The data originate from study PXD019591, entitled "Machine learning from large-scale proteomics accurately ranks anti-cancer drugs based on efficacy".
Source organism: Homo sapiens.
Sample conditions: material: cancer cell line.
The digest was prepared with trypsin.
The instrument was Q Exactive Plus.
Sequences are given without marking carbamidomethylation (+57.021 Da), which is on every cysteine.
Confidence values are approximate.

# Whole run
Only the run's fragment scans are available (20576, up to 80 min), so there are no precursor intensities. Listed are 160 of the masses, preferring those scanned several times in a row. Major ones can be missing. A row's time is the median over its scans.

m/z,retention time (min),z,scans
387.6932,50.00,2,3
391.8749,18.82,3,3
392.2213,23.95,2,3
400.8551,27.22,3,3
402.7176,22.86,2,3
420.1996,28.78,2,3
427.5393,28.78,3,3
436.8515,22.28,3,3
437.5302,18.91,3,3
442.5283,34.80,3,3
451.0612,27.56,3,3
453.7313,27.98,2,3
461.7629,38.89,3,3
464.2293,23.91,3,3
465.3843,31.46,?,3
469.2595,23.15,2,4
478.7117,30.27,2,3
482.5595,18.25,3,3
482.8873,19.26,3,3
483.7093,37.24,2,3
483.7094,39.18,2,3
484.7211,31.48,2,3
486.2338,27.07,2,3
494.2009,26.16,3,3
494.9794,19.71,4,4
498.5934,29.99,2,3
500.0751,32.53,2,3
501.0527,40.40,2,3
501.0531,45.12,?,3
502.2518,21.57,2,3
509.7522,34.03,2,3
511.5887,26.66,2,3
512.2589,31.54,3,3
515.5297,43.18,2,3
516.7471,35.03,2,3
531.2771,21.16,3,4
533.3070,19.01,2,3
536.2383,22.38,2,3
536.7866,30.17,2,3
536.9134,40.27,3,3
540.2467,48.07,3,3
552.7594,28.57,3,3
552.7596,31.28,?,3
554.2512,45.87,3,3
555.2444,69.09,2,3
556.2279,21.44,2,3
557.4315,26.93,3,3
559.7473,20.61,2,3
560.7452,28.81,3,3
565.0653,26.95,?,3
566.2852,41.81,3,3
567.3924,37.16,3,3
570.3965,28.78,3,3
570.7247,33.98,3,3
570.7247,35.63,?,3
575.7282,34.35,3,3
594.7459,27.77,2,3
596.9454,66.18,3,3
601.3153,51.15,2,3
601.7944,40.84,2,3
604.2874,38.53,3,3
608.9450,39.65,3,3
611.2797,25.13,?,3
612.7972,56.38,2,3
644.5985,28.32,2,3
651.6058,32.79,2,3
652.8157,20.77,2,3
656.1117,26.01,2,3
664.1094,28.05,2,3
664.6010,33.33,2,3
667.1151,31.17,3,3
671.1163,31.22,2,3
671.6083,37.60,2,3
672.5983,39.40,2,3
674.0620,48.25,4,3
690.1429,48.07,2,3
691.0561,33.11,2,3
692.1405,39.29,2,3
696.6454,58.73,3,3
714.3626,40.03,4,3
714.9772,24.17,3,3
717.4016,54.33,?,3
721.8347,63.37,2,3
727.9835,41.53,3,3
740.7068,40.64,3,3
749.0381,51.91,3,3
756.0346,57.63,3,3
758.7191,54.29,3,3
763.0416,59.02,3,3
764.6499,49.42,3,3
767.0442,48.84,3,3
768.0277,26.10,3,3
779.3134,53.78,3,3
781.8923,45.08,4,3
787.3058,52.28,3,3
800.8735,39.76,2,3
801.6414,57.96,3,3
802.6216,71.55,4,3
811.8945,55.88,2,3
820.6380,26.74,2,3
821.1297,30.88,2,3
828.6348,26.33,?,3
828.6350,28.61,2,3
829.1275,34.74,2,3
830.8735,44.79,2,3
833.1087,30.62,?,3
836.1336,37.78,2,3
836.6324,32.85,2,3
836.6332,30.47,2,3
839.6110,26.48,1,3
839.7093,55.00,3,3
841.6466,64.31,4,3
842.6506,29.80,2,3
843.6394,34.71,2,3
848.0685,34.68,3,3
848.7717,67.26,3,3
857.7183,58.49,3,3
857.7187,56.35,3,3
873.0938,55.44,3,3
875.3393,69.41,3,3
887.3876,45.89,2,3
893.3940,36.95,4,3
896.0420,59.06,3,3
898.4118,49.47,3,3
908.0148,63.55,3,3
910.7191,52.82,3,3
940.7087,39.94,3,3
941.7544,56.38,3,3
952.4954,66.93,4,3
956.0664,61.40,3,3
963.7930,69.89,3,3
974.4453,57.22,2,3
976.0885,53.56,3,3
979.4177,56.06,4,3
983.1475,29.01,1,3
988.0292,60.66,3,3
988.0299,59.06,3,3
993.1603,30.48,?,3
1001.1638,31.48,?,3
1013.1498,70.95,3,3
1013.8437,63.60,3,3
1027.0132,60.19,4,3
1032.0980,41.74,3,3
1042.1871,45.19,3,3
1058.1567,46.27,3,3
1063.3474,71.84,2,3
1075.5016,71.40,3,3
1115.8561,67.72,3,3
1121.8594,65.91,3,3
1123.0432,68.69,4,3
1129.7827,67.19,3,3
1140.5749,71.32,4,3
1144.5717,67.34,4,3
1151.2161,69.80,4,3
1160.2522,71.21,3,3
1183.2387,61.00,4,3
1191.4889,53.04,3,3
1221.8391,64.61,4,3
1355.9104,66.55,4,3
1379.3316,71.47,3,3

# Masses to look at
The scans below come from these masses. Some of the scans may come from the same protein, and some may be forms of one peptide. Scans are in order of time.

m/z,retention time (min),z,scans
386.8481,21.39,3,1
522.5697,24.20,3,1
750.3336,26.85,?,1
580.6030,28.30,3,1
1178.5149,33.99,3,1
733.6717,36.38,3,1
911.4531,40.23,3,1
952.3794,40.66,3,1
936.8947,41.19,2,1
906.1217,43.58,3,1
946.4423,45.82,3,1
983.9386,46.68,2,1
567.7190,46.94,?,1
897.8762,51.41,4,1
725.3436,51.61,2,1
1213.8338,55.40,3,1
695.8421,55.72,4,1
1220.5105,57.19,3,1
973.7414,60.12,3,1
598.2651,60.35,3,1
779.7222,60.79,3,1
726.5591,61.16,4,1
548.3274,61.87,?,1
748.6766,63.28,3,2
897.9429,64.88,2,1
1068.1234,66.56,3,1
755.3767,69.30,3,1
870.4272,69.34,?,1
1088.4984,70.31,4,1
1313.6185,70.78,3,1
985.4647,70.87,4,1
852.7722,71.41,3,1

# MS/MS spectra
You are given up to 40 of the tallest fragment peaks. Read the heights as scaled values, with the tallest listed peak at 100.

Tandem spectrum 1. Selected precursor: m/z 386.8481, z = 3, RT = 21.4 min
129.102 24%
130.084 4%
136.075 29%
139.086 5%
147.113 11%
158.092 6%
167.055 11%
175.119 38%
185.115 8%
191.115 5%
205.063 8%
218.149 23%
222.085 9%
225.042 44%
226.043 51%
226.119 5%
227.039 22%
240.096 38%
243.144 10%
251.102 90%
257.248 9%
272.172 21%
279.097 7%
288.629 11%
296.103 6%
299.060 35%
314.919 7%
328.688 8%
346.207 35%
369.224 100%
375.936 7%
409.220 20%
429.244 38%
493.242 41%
Sequence: NKS[+79.9663]PPADPPR
Conf.: 0.98
Alternative assignments: -
Source protein: Mitotic checkpoint serine/threonine-protein kinase BUB1 beta (BUB1B, O60566)
Peak annotations: 158.09 (y_1-NH3) | 175.12 (y_1) | 185.12 (y_3^2+) | 226.12 (b_2-NH3) | 243.14 (b_2) | 272.17 (y_2) | 369.22 (y_3) | 409.22 (b_4-H3PO4)

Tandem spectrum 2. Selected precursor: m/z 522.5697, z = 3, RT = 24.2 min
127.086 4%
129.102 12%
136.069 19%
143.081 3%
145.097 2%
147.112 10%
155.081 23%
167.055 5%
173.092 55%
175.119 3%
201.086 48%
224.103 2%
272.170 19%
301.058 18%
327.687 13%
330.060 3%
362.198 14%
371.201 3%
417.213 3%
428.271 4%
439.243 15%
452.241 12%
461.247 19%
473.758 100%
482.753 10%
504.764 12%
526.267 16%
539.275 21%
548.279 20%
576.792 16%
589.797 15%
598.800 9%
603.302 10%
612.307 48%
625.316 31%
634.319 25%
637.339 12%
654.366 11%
Sequence: AEATSSPTS[+79.9663]PERPR
Conf.: 0.85
Alternative assignments: AEATSSPT[+79.9663]SPERPR (confidence 0.10); AEATSS[+79.9663]PTSPERPR (confidence 0.05)
Source protein: Multiple myeloma tumor-associated protein 2 (MMTAG2, Q9BU76)
Peak annotations under the best match: 173.09 (a_2) | 175.12 (y_1) | 201.09 (b_2) | 272.17 (y_2) | 327.69 (y_5^2+) | 362.20 (y_6-H3PO4^2+) | 428.27 (y_3) | 461.25 (y_8-H3PO4^2+) | 504.76 (y_9-H3PO4^2+) | 548.28 (y_10-H3PO4^2+) | 598.80 (y_11-H3PO4^2+) | 634.32 (y_12-H3PO4^2+) | 637.34 (y_5-NH3) | 654.37 (y_5)

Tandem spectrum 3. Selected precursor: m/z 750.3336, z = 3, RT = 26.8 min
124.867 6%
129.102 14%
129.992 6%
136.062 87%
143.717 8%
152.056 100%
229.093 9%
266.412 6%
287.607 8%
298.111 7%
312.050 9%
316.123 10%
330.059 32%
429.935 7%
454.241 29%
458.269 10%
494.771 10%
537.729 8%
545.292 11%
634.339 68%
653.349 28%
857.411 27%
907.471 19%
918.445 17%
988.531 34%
Sequence: GGGGSSSSSSELS[+79.9663]TPEKPPHQR
Conf.: 0.10
Alternative assignments: GGGGSSS[+79.9663]SSSELSTPEKPPHQR (confidence 0.10); GGGGSSSS[+79.9663]SSELSTPEKPPHQR (confidence 0.10); GGGGSSSSSS[+79.9663]ELSTPEKPPHQR (confidence 0.10); another sequence or form (confidence 0.60)
Source protein: Hamartin (TSC1, Q92574), if the peptide is right
Peak annotations under the best match: 229.09 (b_4) | 298.11 (b_5-H2O) | 316.12 (b_5) | 494.77 (y_8^2+) | 545.29 (y_9^2+) | 634.34 (y_5) | 918.45 (y_17-H3PO4^2+) | 988.53 (y_8)

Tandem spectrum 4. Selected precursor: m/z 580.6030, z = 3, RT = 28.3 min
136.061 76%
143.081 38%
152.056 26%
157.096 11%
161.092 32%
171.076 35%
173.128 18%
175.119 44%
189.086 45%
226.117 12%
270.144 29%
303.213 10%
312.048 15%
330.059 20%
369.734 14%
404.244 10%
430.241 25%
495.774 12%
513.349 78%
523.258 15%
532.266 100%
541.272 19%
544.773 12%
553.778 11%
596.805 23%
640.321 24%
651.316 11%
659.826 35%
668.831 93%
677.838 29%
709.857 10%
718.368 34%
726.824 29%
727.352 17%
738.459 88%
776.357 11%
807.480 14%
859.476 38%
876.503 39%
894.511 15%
Sequence: STVGSSDNSS[+79.9663]PQPLKR
Conf.: 0.98
Alternative assignments: -
Source protein: Doublecortin domain-containing protein 2 (DCDC2, Q9UHG0)
Peak annotations: 157.10 (internal-VG) | 161.09 (a_2) | 171.08 (b_2-H2O) | 175.12 (y_1) | 189.09 (b_2) | 226.12 (internal-PQ) | 270.14 (b_3-H2O) | 303.21 (y_2) | 369.73 (y_6^2+) | 404.24 (y_7-H3PO4^2+) | 513.35 (y_4) | 677.84 (y_13-H3PO4^2+) | 726.82 (y_13^2+) | 738.46 (y_6) | 776.36 (y_14^2+) | 807.48 (y_7-H3PO4) | 894.51 (y_8-H3PO4)

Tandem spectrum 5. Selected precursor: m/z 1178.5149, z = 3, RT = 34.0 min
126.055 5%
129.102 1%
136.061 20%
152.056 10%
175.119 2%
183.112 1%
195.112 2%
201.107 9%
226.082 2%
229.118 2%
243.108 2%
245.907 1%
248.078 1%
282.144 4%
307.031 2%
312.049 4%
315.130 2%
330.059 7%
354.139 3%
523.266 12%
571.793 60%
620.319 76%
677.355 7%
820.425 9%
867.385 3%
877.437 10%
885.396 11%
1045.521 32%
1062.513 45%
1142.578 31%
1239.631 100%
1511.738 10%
Sequence: EVAENQQNQS[+79.9663]SDPEEEKGSQPPPAAESQSSLR
Conf.: 0.50
Alternative assignments: EVAENQQNQSS[+79.9663]DPEEEKGSQPPPAAESQSSLR (confidence 0.40)
Source protein: Band 4.1-like protein 2 (EPB41L2, O43491)
Peak annotations under the best match: 175.12 (y_1) | 195.11 (internal-PP) | 229.12 (b_2) | 243.11 (internal-NQ) | 282.14 (b_3-H2O) | 315.13 (internal-AEN) | 523.27 (y_10^2+) | 571.79 (y_11^2+) | 620.32 (y_12^2+) | 677.36 (y_6) | 820.43 (y_16^2+) | 877.44 (y_8) | 1045.52 (y_10) | 1062.51 (y_20^2+) | 1142.58 (y_11) | 1239.63 (y_12) | 1511.74 (y_15)

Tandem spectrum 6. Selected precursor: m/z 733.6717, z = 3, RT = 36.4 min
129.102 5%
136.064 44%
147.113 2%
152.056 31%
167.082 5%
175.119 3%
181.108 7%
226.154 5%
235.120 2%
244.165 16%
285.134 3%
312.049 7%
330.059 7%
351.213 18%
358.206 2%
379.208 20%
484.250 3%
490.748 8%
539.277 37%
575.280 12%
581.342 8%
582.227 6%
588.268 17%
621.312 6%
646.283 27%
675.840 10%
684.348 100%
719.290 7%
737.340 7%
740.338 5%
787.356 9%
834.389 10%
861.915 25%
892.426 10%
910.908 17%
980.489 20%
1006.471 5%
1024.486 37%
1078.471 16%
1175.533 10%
Sequence: GLAHPPSYSNPPVYHGNS[+79.9663]PK
Conf.: 0.90
Alternative assignments: -
Source protein: USP6 N-terminal-like protein (USP6NL, Q92738)
Peak annotations: 129.10 (y_1-H2O) | 147.11 (y_1) | 226.15 (y_2-H2O) | 235.12 (internal-HP) | 244.17 (y_2) | 351.21 (a_4) | 379.21 (b_4) | 484.25 (y_5-H3PO4) | 490.75 (y_9-H3PO4^2+) | 539.28 (y_10-H3PO4^2+) | 582.23 (y_5) | 588.27 (y_10^2+) | 621.31 (y_6-H3PO4) | 646.28 (internal-PPSYSN) | 719.29 (y_6) | 861.92 (y_16-H3PO4^2+) | 892.43 (b_9-H2O) | 910.91 (y_16^2+) | 980.49 (y_9-H3PO4) | 1006.47 (b_10-H2O) | 1024.49 (b_10) | 1078.47 (y_9) | 1175.53 (y_10)

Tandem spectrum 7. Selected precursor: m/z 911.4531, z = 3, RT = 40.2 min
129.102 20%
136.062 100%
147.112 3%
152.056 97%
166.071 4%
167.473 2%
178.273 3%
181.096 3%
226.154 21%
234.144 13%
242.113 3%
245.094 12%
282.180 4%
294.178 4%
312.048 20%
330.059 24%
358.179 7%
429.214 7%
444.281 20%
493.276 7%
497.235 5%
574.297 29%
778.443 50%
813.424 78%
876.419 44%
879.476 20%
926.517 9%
Sequence: M[+15.9949]PLAQKPALAPKPTS[+79.9663]QTPPAS[+79.9663]PLSK
Conf.: 0.45
Alternative assignments: M[+15.9949]PLAQKPALAPKPT[+79.9663]SQTPPAS[+79.9663]PLSK (confidence 0.25); M[+15.9949]PLAQKPALAPKPTSQT[+79.9663]PPAS[+79.9663]PLSK (confidence 0.15)
Source protein: Capping protein-inhibiting regulator of actin dynamics (CRACD, Q6ZU35)
Peak annotations under the best match: 129.10 (y_1-H2O) | 147.11 (y_1) | 181.10 (b_2-CH4SO) | 234.14 (y_2) | 245.09 (b_2) | 282.18 (internal-PLA) | 294.18 (b_3-CH4SO) | 358.18 (b_3) | 429.21 (b_4) | 444.28 (y_4) | 493.28 (b_5-CH4SO) | 778.44 (y_8-H3PO4) | 876.42 (y_8)

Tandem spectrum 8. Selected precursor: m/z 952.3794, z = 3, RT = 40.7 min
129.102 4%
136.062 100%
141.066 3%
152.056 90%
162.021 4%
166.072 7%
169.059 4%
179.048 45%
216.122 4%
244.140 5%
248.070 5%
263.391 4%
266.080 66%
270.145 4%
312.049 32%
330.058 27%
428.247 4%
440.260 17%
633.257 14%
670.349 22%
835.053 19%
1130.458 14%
Sequence: no confident match

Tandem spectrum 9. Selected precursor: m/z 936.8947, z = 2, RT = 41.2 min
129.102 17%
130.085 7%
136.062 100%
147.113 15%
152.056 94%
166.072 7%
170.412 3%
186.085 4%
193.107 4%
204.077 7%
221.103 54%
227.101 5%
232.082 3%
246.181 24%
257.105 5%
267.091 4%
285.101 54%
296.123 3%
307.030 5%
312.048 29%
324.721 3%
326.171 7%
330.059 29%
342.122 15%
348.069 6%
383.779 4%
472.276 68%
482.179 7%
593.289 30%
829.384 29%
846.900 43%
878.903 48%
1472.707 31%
Sequence: M[+15.9949]HGGTGFAGIDSSS[+79.9663]PEVK
Conf.: 0.65
Alternative assignments: M[+15.9949]HGGTGFAGIDS[+79.9663]SSPEVK (confidence 0.15); M[+15.9949]HGGTGFAGIDSS[+79.9663]SPEVK (confidence 0.05); another sequence or form (confidence 0.15)
Source protein: Poly(rC)-binding protein 1 (PCBP1, Q15365)
Peak annotations under the best match: 129.10 (y_1-H2O) | 130.09 (y_1-NH3) | 147.11 (y_1) | 221.10 (b_2-CH4SO) | 246.18 (y_2) | 257.11 (a_2) | 267.09 (b_2-H2O) | 285.10 (b_2) | 326.17 (internal-PEV) | 342.12 (b_3) | 472.28 (y_4) | 482.18 (b_5-H2O)

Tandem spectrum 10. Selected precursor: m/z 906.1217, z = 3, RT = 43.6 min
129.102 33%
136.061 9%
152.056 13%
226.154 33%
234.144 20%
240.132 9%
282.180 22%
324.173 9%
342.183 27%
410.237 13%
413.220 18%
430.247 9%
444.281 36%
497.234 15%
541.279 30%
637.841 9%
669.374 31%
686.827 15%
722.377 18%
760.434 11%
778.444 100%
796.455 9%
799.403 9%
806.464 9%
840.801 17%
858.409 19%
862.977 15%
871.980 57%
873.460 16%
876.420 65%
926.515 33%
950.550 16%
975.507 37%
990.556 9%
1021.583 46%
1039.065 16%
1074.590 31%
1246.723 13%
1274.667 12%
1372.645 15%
Sequence: MPLAQKPALAPKPTSQT[+79.9663]PPAS[+79.9663]PLSK
Conf.: 0.65
Alternative assignments: MPLAQKPALAPKPTS[+79.9663]QTPPAS[+79.9663]PLSK (confidence 0.20); MPLAQKPALAPKPT[+79.9663]SQTPPAS[+79.9663]PLSK (confidence 0.05)
Source protein: Capping protein-inhibiting regulator of actin dynamics (CRACD, Q6ZU35)
Peak annotations under the best match: 129.10 (y_1-H2O) | 226.15 (internal-KP) | 234.14 (y_2) | 282.18 (internal-PLA) | 324.17 (b_3-H2O) | 342.18 (b_3) | 410.24 (internal-PLAQ) | 413.22 (b_4) | 444.28 (y_4) | 541.28 (b_5) | 669.37 (b_6) | 686.83 (y_13-H3PO4^2+) | 778.44 (y_8-H3PO4) | 799.40 (y_15-H3PO4^2+) | 858.41 (y_8-H2O) | 871.98 (b_17-H3PO4^2+) | 873.46 (precursor-H3PO4^3+) | 876.42 (y_8) | 950.55 (b_9) | 975.51 (y_19-H3PO4^2+) | 1021.58 (b_10) | 1246.72 (b_12) | 1372.65 (y_13-H3PO4)

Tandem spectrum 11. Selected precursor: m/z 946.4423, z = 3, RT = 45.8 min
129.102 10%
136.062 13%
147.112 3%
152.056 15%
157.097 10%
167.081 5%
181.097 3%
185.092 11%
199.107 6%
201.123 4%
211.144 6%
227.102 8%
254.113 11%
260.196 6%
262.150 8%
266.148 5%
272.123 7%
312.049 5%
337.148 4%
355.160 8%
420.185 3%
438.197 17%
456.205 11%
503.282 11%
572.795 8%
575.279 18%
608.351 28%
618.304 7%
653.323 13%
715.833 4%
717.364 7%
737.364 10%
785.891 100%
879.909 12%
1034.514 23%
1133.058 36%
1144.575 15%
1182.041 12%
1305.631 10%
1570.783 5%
Sequence: PSSTTPTPLVSETGGNS[+79.9663]PSDKVDNELK
Conf.: 0.65
Alternative assignments: PSSTTPTPLVS[+79.9663]ETGGNSPSDKVDNELK (confidence 0.15); PSSTTPTPLVSET[+79.9663]GGNSPSDKVDNELK (confidence 0.05)
Source protein: Glutamine and serine-rich protein 1 (QSER1, Q2KHR3)
Peak annotations under the best match: 129.10 (y_1-H2O) | 147.11 (y_1) | 157.10 (a_2) | 167.08 (b_2-H2O) | 185.09 (b_2) | 254.11 (b_3-H2O) | 260.20 (y_2) | 272.12 (b_3) | 355.16 (b_4-H2O) | 456.21 (b_5-H2O) | 503.28 (y_4) | 572.80 (y_10^2+) | 618.30 (y_5) | 879.91 (y_17-H3PO4^2+) | 1034.51 (y_20-H3PO4^2+) | 1144.58 (y_10)

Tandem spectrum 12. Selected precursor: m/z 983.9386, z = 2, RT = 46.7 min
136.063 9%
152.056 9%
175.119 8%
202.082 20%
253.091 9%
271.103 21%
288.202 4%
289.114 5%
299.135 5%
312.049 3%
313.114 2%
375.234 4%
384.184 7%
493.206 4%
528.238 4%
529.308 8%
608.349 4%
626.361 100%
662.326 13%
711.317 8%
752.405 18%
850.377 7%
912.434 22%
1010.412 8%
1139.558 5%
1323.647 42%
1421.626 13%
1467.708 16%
Sequence: NSSLGSPSNLCGS[+79.9663]PPGSIR
Conf.: 0.99
Alternative assignments: -
Source protein: RING finger protein unkempt homolog (UNK, Q9C0B0)
Peak annotations: 175.12 (y_1) | 202.08 (b_2) | 271.10 (b_3-H2O) | 288.20 (y_2) | 289.11 (b_3) | 299.14 (internal-PSN) | 375.23 (y_3) | 384.18 (b_4-H2O) | 528.24 (b_6-H2O) | 529.31 (y_5) | 608.35 (y_6-H2O) | 626.36 (y_6) | 662.33 (y_13-H3PO4^2+) | 711.32 (y_13^2+) | 752.41 (y_8-H3PO4) | 850.38 (y_8) | 912.43 (y_9-H3PO4) | 1010.41 (y_9) | 1139.56 (y_11-H3PO4) | 1323.65 (y_13-H3PO4) | 1421.63 (y_13) | 1467.71 (y_15-H3PO4)

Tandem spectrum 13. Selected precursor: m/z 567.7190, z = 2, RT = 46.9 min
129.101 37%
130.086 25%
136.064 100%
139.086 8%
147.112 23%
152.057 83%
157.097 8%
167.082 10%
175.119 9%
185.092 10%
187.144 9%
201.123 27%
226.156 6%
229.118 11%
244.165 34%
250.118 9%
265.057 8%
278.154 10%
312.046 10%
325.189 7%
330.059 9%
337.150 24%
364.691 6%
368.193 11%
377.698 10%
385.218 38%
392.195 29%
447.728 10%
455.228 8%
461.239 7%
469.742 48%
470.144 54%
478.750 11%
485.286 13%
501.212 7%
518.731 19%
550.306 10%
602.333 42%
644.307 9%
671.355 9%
Sequence: S[+79.9663]PTS[+79.9663]PLNMK
Conf.: 0.90
Alternative assignments: -
Source protein: SWI/SNF-related matrix-associated actin-dependent regulator of chromatin subfamily A member 1 (SMARCA1, P28370)
Peak annotations: 129.10 (y_1-H2O) | 130.09 (y_1-NH3) | 147.11 (y_1) | 167.08 (b_2-H3PO4) | 265.06 (b_2) | 278.15 (y_2) | 325.19 (internal-PLN) | 392.20 (y_3) | 518.73 (precursor-H3PO4^2+) | 602.33 (y_5) | 671.36 (y_6-H3PO4)

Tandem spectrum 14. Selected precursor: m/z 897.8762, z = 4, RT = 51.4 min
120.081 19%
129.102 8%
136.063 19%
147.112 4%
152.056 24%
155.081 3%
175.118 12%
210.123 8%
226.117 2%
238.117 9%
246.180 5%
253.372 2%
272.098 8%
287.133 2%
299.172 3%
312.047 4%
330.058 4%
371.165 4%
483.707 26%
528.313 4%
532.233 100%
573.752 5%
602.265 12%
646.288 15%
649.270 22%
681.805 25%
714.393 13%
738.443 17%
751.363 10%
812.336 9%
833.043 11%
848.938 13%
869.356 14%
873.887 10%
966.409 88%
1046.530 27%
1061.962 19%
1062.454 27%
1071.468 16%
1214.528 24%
Sequence: KTGQIWPNDGEGAFHGDADGSFGT[+79.9663]PPGYGCAADR
Conf.: 0.80
Alternative assignments: KTGQIWPNDGEGAFHGDADGS[+79.9663]FGTPPGYGCAADR (confidence 0.10)
Source protein: Breakpoint cluster region protein (BCR, P11274)
Peak annotations under the best match: 120.08 (imm. F) | 155.08 (internal-PG) | 175.12 (y_1) | 287.13 (internal-TGQ) | 299.17 (internal-GQI) | 483.71 (y_9^2+) | 528.31 (b_5) | 532.23 (y_10^2+) | 573.75 (y_11-H3PO4^2+) | 602.27 (y_12-H3PO4^2+) | 649.27 (y_6) | 714.39 (b_6) | 751.36 (b_14^2+) | 812.34 (y_7) | 869.36 (y_8) | 966.41 (y_9) | 1061.96 (b_21-H2O^2+) | 1062.45 (b_21-NH3^2+) | 1214.53 (b_24-H3PO4^2+)

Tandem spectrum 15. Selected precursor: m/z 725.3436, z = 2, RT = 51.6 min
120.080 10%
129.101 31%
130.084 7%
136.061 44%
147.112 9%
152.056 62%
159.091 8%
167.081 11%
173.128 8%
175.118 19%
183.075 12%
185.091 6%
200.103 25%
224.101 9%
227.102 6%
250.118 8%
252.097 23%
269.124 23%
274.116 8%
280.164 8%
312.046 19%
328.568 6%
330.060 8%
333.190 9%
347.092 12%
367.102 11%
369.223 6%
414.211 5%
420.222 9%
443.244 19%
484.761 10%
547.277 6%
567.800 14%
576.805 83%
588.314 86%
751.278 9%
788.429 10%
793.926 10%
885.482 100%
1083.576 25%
Sequence: AQS[+79.9663]PTPSLPASWK
Conf.: 0.99
Alternative assignments: -
Source protein: Synaptopodin-2 (SYNPO2, Q9UMS6)
Peak annotations: 129.10 (y_1-H2O) | 130.08 (y_1-NH3) | 147.11 (y_1) | 159.09 (imm. W) | 167.08 (internal-PS-H2O) | 183.08 (b_2-NH3) | 185.09 (internal-PS) | 200.10 (b_2) | 269.12 (b_3-H3PO4) | 274.12 (internal-SW) | 333.19 (y_2) | 367.10 (b_3) | 420.22 (y_3) | 443.24 (y_8^2+) | 484.76 (y_9-H2O^2+) | 576.81 (y_11-H3PO4^2+) | 588.31 (y_5) | 788.43 (y_7) | 885.48 (y_8) | 1083.58 (y_10)

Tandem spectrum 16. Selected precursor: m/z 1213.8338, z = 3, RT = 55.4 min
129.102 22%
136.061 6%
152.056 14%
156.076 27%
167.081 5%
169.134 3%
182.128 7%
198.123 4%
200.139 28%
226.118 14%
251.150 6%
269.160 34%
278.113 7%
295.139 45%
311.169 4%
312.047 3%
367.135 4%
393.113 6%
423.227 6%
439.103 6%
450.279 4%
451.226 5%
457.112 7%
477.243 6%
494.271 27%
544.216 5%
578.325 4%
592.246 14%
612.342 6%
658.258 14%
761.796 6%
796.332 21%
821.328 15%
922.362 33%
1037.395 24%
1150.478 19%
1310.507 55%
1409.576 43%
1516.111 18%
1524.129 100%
Sequence: AKS[+79.9663]PQPPVEEEDEHFDDTVVCLDTYNCDLH
Conf.: 0.90
Alternative assignments: -
Source protein: Heterogeneous nuclear ribonucleoprotein U (HNRNPU, Q00839)
Peak annotations: 156.08 (y_1) | 182.13 (b_2-H2O) | 198.12 (internal-PQ-CO) | 200.14 (b_2) | 226.12 (internal-PQ) | 251.15 (y_2-H2O) | 269.16 (y_2) | 278.11 (internal-YN) | 367.14 (b_3) | 393.11 (internal-S[+79.9663]PQ) | 494.27 (b_5-H3PO4) | 544.22 (y_4) | 592.25 (b_5) | 658.26 (y_5) | 821.33 (y_6) | 922.36 (y_7) | 1037.40 (y_8) | 1150.48 (y_9) | 1310.51 (y_10) | 1409.58 (y_11) | 1516.11 (y_25-NH3^2+)

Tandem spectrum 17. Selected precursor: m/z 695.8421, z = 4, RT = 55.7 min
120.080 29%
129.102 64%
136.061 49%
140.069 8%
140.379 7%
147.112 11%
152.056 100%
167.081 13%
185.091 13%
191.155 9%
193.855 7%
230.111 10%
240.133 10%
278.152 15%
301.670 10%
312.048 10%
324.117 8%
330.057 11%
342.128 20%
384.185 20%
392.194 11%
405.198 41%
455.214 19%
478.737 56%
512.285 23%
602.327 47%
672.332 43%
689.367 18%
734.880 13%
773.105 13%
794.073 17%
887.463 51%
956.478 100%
Compared with scan 13, this peptide measures about 1645.92 Da heavier. The peaks in common include that scan's y_1, y_2, y_3 and y_5.
Sequence: QTELFAHFIQPSAQKS[+79.9663]PTSPLNMK
Conf.: 0.85
Alternative assignments: another sequence or form (confidence 0.15)
Source protein: SWI/SNF-related matrix-associated actin-dependent regulator of chromatin subfamily A member 1 (SMARCA1, P28370)
Peak annotations: 120.08 (imm. F) | 129.10 (y_1-H2O) | 147.11 (y_1) | 167.08 (internal-PS-H2O) | 185.09 (internal-PS) | 230.11 (b_2) | 278.15 (y_2) | 301.67 (y_5^2+) | 342.13 (b_3-NH3) | 384.19 (internal-QPSA) | 392.19 (y_3) | 405.20 (b_7-H2O^2+) | 455.21 (b_4-NH3) | 478.74 (b_8-H2O^2+) | 602.33 (y_5) | 672.33 (b_6-H2O) | 689.37 (y_6) | 887.46 (y_8)

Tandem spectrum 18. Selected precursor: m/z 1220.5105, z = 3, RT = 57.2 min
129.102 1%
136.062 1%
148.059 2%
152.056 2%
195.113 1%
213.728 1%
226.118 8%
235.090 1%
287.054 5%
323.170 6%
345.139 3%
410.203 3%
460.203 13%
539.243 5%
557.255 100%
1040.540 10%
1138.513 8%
Sequence: unidentified

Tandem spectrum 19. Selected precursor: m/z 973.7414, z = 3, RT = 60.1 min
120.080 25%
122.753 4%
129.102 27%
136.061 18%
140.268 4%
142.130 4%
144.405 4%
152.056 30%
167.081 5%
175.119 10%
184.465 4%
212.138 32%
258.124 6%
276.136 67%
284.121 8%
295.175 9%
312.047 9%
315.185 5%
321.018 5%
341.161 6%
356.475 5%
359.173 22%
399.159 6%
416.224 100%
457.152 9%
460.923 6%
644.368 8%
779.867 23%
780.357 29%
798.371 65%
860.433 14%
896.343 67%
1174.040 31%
Sequence: M[+15.9949]KT[+79.9663]PADTGFAFPDWAYKPESS[+79.9663]PGSR
Conf.: 0.75
Alternative assignments: M[+15.9949]KT[+79.9663]PADTGFAFPDWAYKPES[+79.9663]SPGSR (confidence 0.10); M[+15.9949]KTPADT[+79.9663]GFAFPDWAYKPESS[+79.9663]PGSR (confidence 0.05)
Source protein: ETS domain-containing transcription factor ERF (ERF, P50548)
Peak annotations under the best match: 120.08 (imm. F) | 175.12 (y_1) | 212.14 (b_2-CH4SO) | 258.12 (b_2-H2O) | 276.14 (b_2) | 284.12 (internal-PAD) | 359.17 (b_3-H3PO4) | 416.22 (y_4) | 457.15 (b_3) | 779.87 (y_14-H3PO4^2+) | 798.37 (y_8-H3PO4) | 896.34 (y_8)

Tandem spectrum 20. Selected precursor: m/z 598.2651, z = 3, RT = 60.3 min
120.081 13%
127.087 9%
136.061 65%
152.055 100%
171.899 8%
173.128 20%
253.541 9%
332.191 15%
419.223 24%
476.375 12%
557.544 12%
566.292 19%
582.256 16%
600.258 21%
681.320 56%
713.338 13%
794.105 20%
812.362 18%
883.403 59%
Sequence: SISENS[+79.9663]LVAMDFSGQK
Conf.: 0.40
Alternative assignments: S[+79.9663]ISENSLVAMDFSGQK (confidence 0.35); SIS[+79.9663]ENSLVAMDFSGQK (confidence 0.20)
Source protein: Isoform 2 of Growth factor receptor-bound protein 14 (GRB14, Q14449-2) (or a close relative)
Peak annotations under the best match: 120.08 (imm. F) | 173.13 (a_2) | 332.19 (y_3) | 419.22 (y_4) | 566.29 (y_5) | 600.26 (b_6-H3PO4) | 681.32 (y_6) | 713.34 (b_7-H3PO4) | 812.36 (y_7) | 883.40 (y_8)

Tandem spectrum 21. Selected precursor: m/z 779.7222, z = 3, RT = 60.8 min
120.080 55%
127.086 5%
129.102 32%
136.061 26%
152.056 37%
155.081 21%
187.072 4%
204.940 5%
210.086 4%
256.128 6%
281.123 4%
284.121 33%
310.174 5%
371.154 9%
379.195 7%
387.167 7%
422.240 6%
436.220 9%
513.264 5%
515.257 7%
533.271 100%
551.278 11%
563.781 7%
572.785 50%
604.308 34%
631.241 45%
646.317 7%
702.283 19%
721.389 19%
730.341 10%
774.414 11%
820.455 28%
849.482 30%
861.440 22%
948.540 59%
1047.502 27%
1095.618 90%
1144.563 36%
Sequence: KPPNLEGIVFPGESGLAPGS[+79.9663]YK
Conf.: 0.99
Alternative assignments: -
Source protein: RING finger protein unkempt homolog (UNK, Q9C0B0)
Peak annotations: 120.08 (imm. F) | 127.09 (internal-PG-CO) | 129.10 (y_1-H2O) | 155.08 (internal-PG) | 187.07 (internal-EG) | 284.12 (internal-PGE) | 310.17 (y_2) | 371.15 (internal-PGES) | 379.20 (y_3-H3PO4) | 422.24 (internal-PPNL) | 436.22 (y_4-H3PO4) | 533.27 (y_5-H3PO4) | 551.28 (internal-PPNLE) | 572.79 (y_12-H3PO4^2+) | 604.31 (y_6-H3PO4) | 631.24 (y_5) | 646.32 (y_13-H3PO4^2+) | 702.28 (y_6) | 774.41 (y_8-H3PO4) | 849.48 (b_8) | 861.44 (y_9-H3PO4) | 948.54 (b_9) | 1047.50 (y_11-H3PO4) | 1095.62 (b_10) | 1144.56 (y_12-H3PO4)

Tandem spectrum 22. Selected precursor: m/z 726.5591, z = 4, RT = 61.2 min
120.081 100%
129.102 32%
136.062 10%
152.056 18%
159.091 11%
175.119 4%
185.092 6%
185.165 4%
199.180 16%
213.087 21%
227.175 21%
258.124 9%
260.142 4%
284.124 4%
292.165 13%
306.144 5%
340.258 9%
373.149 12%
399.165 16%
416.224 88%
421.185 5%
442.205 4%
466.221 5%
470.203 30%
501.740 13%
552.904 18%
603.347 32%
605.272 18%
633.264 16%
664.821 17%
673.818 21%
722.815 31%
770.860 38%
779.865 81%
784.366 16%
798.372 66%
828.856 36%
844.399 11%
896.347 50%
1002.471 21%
Sequence: MKT[+79.9663]PADTGFAFPDWAYKPESS[+79.9663]PGSR
Conf.: 0.55
Alternative assignments: MKT[+79.9663]PADTGFAFPDWAYKPES[+79.9663]SPGSR (confidence 0.15); MKTPADT[+79.9663]GFAFPDWAYKPESS[+79.9663]PGSR (confidence 0.15); another sequence or form (confidence 0.15)
Source protein: ETS domain-containing transcription factor ERF (ERF, P50548)
Peak annotations under the best match: 120.08 (imm. F) | 159.09 (imm. W) | 175.12 (y_1) | 185.09 (internal-PD-CO) | 213.09 (internal-PD) | 258.12 (internal-WA) | 260.14 (b_2) | 284.12 (internal-PAD) | 292.17 (internal-YK) | 306.14 (internal-TGF) | 373.15 (internal-DWA) | 399.17 (internal-PDW) | 416.22 (y_4) | 421.19 (internal-WAY) | 466.22 (b_9-H3PO4^2+) | 470.20 (internal-PDWA) | 501.74 (b_10-H3PO4^2+) | 552.90 (y_14^3+) | 633.26 (internal-PDWAY) | 673.82 (y_12-H3PO4^2+) | 722.82 (y_12^2+) | 779.87 (y_14-H3PO4^2+) | 784.37 (b_8-H3PO4) | 798.37 (y_8-H3PO4) | 828.86 (y_14^2+) | 896.35 (y_8) | 1002.47 (b_10-H3PO4)

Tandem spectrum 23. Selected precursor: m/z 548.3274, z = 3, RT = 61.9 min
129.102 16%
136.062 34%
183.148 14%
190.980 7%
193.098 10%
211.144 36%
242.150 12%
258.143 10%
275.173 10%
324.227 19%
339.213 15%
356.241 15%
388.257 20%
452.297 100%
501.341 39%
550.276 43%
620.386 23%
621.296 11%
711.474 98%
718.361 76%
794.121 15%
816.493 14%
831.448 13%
Sequence: RVT[+79.9663]LPAITPIILQK
Conf.: 0.99
Alternative assignments: -
Source protein: Isoform 2 of Growth factor receptor-bound protein 14 (GRB14, Q14449-2)
Peak annotations: 129.10 (y_1-H2O) | 183.15 (internal-LP-CO) | 211.14 (internal-LP) | 242.15 (internal-LQ) | 258.14 (y_2-NH3) | 275.17 (y_2) | 324.23 (internal-PII) | 339.21 (b_3-H3PO4) | 356.24 (y_6^2+) | 388.26 (y_3) | 452.30 (b_4-H3PO4) | 501.34 (y_4) | 550.28 (b_4) | 620.39 (b_6-H3PO4) | 711.47 (y_6) | 718.36 (b_6) | 831.45 (b_7)

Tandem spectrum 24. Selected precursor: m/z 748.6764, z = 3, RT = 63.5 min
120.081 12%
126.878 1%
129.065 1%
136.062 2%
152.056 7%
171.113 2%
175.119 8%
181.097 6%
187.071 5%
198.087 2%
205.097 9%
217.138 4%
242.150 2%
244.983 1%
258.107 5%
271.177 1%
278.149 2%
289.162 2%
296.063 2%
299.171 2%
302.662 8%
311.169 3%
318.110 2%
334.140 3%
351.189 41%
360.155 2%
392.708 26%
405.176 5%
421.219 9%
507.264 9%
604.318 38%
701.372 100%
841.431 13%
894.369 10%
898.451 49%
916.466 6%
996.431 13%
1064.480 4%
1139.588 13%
Sequence: no reliable match

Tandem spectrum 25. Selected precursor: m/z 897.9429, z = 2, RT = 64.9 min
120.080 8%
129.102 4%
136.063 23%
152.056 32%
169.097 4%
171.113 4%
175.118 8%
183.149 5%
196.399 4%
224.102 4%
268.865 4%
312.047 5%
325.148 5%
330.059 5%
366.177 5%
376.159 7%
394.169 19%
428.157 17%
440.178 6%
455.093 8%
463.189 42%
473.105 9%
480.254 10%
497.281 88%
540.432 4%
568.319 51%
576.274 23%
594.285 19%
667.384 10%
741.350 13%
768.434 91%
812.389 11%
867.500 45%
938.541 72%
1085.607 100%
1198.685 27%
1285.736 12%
Sequence: S[+79.9663]SGPTSLFAVTVAPPGAR
Conf.: 0.40
Alternative assignments: SS[+79.9663]GPTSLFAVTVAPPGAR (confidence 0.30); SSGPT[+79.9663]SLFAVTVAPPGAR (confidence 0.20); SSGPTS[+79.9663]LFAVTVAPPGAR (confidence 0.05)
Source protein: Heterogeneous nuclear ribonucleoprotein U (HNRNPU, Q00839)
Peak annotations under the best match: 120.08 (imm. F) | 169.10 (internal-AP) | 171.11 (internal-AV) | 175.12 (y_1) | 480.25 (y_5-NH3) | 497.28 (y_5) | 568.32 (y_6) | 667.38 (y_7) | 768.43 (y_8) | 867.50 (y_9) | 938.54 (y_10) | 1085.61 (y_11) | 1198.69 (y_12) | 1285.74 (y_13)

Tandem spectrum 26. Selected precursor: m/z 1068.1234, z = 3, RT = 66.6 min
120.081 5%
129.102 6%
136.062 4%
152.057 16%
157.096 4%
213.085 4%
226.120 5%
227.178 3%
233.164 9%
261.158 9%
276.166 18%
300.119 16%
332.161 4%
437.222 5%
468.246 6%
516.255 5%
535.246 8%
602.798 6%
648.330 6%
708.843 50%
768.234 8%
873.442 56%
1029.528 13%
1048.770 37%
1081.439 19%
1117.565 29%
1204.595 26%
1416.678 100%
Sequence: none found

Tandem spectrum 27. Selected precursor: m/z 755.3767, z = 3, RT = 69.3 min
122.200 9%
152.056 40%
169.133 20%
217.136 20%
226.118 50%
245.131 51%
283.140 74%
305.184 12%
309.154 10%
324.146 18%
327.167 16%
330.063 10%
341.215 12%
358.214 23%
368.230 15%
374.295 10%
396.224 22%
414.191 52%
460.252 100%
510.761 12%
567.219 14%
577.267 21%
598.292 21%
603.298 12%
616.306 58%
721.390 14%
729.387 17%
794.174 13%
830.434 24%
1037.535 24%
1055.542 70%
Sequence: LMLLNMPGQLPQTLSS[+79.9663]PSTR
Conf.: 0.75
Alternative assignments: LMLLNMPGQLPQTLS[+79.9663]SPSTR (confidence 0.10)
Source protein: Hamartin (TSC1, Q92574)
Peak annotations under the best match: 217.14 (a_2) | 226.12 (internal-PQ) | 245.13 (b_2) | 283.14 (internal-PGQ) | 309.15 (internal-PQT-H2O) | 327.17 (internal-PQT) | 358.21 (b_3) | 396.22 (internal-PGQL) | 414.19 (y_7^2+) | 460.25 (y_4) | 577.27 (y_10^2+) | 616.31 (y_6-H3PO4) | 729.39 (y_7-H3PO4) | 830.43 (y_8-H3PO4) | 1055.54 (y_10-H3PO4)

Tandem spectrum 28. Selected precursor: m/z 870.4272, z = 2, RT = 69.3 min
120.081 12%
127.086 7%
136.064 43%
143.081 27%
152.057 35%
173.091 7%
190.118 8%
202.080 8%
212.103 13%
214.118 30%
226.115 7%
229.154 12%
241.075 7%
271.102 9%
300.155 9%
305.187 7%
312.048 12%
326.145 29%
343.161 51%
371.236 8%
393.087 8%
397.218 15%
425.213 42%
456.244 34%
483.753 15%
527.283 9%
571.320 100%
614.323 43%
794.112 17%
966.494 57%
Sequence: VNELTGGLEET[+79.9663]LKEK
Conf.: 0.65
Alternative assignments: VNELT[+79.9663]GGLEETLKEK (confidence 0.25)
Source protein: GRIP and coiled-coil domain-containing protein 2 (GCC2, Q8IWJ2)
Peak annotations under the best match: 214.12 (b_2) | 300.16 (internal-GLE) | 343.16 (b_3) | 456.24 (b_4) | 614.32 (b_6)

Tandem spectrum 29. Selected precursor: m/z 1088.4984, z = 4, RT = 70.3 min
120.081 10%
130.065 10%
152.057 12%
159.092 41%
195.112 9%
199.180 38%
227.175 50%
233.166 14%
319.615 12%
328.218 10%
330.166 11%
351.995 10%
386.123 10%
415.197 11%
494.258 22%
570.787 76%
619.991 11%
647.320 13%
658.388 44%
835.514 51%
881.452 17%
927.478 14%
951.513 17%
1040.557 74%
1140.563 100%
Sequence: LITEPPQATLWS[+79.9663]PSMVCGMTTPPTS[+79.9663]PGNVPPDLSHPYSK
Conf.: 0.20
Alternative assignments: LITEPPQATLWSPSMVCGMTT[+79.9663]PPTS[+79.9663]PGNVPPDLSHPYSK (confidence 0.10); LITEPPQATLWS[+79.9663]PSMVCGMTT[+79.9663]PPTSPGNVPPDLSHPYSK (confidence 0.10); another sequence or form (confidence 0.60)
Source protein: Hamartin (TSC1, Q92574), if the peptide is right
Peak annotations under the best match: 159.09 (imm. W) | 195.11 (internal-PP) | 199.18 (a_2) | 227.18 (b_2) | 328.22 (b_3) | 415.20 (internal-PSMV) | 494.26 (y_4) | 570.79 (y_10^2+) | 951.51 (b_9) | 1140.56 (y_10)

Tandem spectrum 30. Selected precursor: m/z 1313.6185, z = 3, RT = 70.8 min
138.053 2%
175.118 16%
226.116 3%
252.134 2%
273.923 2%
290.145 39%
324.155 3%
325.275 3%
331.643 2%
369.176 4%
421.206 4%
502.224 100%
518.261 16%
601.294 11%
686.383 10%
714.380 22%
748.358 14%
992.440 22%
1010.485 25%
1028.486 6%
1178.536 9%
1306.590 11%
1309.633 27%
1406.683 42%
Sequence: LFGTS[+79.9663]PATEAAPPPPEPVPAAEGPATVQSVEDFVPDDR
Conf.: 0.40
Alternative assignments: LFGTSPATEAAPPPPEPVPAAEGPAT[+79.9663]VQSVEDFVPDDR (confidence 0.10); LFGT[+79.9663]SPATEAAPPPPEPVPAAEGPATVQSVEDFVPDDR (confidence 0.05); another sequence or form (confidence 0.45)
Source protein: Rab-like protein 6 (RABL6, Q3YEC7), if the peptide is right
Peak annotations under the best match: 175.12 (y_1) | 290.15 (y_2) | 324.16 (internal-PPE) | 369.18 (internal-EAAP) | 421.21 (internal-PPPE) | 502.22 (y_4) | 518.26 (internal-PPPPE) | 601.29 (y_5) | 748.36 (y_6) | 992.44 (y_8) | 1178.54 (y_10) | 1306.59 (y_11)

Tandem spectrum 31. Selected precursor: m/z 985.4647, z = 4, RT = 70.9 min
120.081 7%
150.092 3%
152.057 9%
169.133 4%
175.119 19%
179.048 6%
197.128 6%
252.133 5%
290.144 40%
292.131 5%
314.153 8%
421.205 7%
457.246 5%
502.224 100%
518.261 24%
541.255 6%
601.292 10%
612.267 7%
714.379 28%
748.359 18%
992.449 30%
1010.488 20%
Sequence: LFGTS[+79.9663]PATEAAPPPPEPVPAAEGPATVQSVEDFVPDDR
Conf.: 0.35
Alternative assignments: LFGTSPATEAAPPPPEPVPAAEGPATVQS[+79.9663]VEDFVPDDR (confidence 0.10); another sequence or form (confidence 0.55)
Source protein: Rab-like protein 6 (RABL6, Q3YEC7), if the peptide is right
Peak annotations under the best match: 120.08 (imm. F) | 169.13 (internal-PV-CO) | 175.12 (y_1) | 197.13 (internal-PV) | 290.14 (y_2) | 421.21 (internal-PPPE) | 502.22 (y_4) | 518.26 (internal-PPPPE) | 601.29 (y_5) | 748.36 (y_6)

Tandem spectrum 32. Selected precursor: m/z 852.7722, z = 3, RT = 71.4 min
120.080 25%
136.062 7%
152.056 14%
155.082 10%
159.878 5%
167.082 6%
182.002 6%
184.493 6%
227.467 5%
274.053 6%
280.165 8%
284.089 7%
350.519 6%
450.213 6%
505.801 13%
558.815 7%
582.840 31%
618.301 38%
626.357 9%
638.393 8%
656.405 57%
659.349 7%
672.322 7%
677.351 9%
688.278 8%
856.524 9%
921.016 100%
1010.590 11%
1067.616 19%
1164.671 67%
Sequence: APS[+79.9663]PPWPPQGPLSPGPGSLPLSIAR
Conf.: 0.90
Alternative assignments: -
Source protein: Myelin regulatory factor (MYRF, Q9Y2G1)
Peak annotations: 155.08 (internal-GP) | 505.80 (y_10^2+) | 582.84 (y_12^2+) | 618.30 (b_6-H3PO4) | 626.36 (y_13^2+) | 638.39 (y_6-H2O) | 656.41 (y_6) | 856.52 (y_8) | 921.02 (y_19^2+) | 1010.59 (y_10) | 1067.62 (y_11) | 1164.67 (y_12)

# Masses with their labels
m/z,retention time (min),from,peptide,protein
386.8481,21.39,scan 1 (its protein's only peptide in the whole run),NKS[+79.9663]PPADPPR,BUB1B (rests on one peptide)
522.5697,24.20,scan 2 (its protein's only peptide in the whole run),AEATSSPTS[+79.9663]PERPR (site uncertain),MMTAG2 (rests on one peptide)
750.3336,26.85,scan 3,GGGGSSSSSSELS[+79.9663]TPEKPPHQR (only a guess),"TSC1, if the peptide is right"
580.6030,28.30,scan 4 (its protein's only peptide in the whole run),STVGSSDNSS[+79.9663]PQPLKR,DCDC2 (rests on one peptide)
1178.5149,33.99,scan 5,EVAENQQNQS[+79.9663]SDPEEEKGSQPPPAAESQSSLR (site uncertain),EPB41L2
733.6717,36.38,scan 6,GLAHPPSYSNPPVYHGNS[+79.9663]PK,USP6NL
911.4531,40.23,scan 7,M[+15.9949]PLAQKPALAPKPTS[+79.9663]QTPPAS[+79.9663]PLSK (site uncertain),CRACD
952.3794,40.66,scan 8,unknown,-
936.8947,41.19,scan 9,M[+15.9949]HGGTGFAGIDSSS[+79.9663]PEVK (site uncertain),PCBP1
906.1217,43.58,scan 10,MPLAQKPALAPKPTSQT[+79.9663]PPAS[+79.9663]PLSK (site uncertain),CRACD
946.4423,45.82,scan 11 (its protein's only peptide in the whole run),PSSTTPTPLVSETGGNS[+79.9663]PSDKVDNELK (site uncertain),QSER1 (rests on one peptide)
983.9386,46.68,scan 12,NSSLGSPSNLCGS[+79.9663]PPGSIR,UNK
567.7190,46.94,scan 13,S[+79.9663]PTS[+79.9663]PLNMK,SMARCA1
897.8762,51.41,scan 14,KTGQIWPNDGEGAFHGDADGSFGT[+79.9663]PPGYGCAADR (site uncertain),BCR
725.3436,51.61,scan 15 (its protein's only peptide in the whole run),AQS[+79.9663]PTPSLPASWK,SYNPO2 (rests on one peptide)
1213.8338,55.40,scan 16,AKS[+79.9663]PQPPVEEEDEHFDDTVVCLDTYNCDLH,HNRNPU
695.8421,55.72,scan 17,QTELFAHFIQPSAQKS[+79.9663]PTSPLNMK,SMARCA1
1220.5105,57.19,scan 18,unknown,-
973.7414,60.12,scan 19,M[+15.9949]KT[+79.9663]PADTGFAFPDWAYKPESS[+79.9663]PGSR (site uncertain),ERF
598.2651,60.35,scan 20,SISENS[+79.9663]LVAMDFSGQK (site uncertain),GRB14 (or a close relative)
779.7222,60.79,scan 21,KPPNLEGIVFPGESGLAPGS[+79.9663]YK,UNK
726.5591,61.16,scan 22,MKT[+79.9663]PADTGFAFPDWAYKPESS[+79.9663]PGSR (site uncertain),ERF
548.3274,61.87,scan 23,RVT[+79.9663]LPAITPIILQK,GRB14
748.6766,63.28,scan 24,unknown,-
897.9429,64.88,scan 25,S[+79.9663]SGPTSLFAVTVAPPGAR (site uncertain),HNRNPU
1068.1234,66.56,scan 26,unknown,-
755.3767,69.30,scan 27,LMLLNMPGQLPQTLSS[+79.9663]PSTR (site uncertain),TSC1
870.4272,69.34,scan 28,VNELTGGLEET[+79.9663]LKEK (site uncertain),GCC2
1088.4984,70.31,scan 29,LITEPPQATLWS[+79.9663]PSMVCGMTTPPTS[+79.9663]PGNVPPDLSHPYSK (only a guess),"TSC1, if the peptide is right"
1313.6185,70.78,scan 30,LFGTS[+79.9663]PATEAAPPPPEPVPAAEGPATVQSVEDFVPDDR (only a guess),"RABL6, if the peptide is right"
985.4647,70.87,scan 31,LFGTS[+79.9663]PATEAAPPPPEPVPAAEGPATVQSVEDFVPDDR (only a guess),"RABL6, if the peptide is right"
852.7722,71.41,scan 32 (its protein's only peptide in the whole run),APS[+79.9663]PPWPPQGPLSPGPGSLPLSIAR,MYRF (rests on one peptide)

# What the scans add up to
- Scans 12 and 21: 2 peptides of RING finger protein unkempt homolog (UNK, Q9C0B0). These scans cover residues 373-413 of its 810 residues.
- Scans 13 and 17: 2 peptides of SWI/SNF-related matrix-associated actin-dependent regulator of chromatin subfamily A member 1 (SMARCA1, P28370). These scans cover residues 101-124 of its 1042 residues.
- Scans 16 and 25: 2 peptides of Heterogeneous nuclear ribonucleoprotein U (HNRNPU, Q00839). These scans cover residues 187-204 and 269-298 of its 825 residues.
- Scans 20 and 23: 2 peptides of Isoform 2 of Growth factor receptor-bound protein 14 (GRB14, Q14449-2). These scans cover residues 7-20 and 283-298 of its 453 residues. 1 of the peptides could also come from a close relative.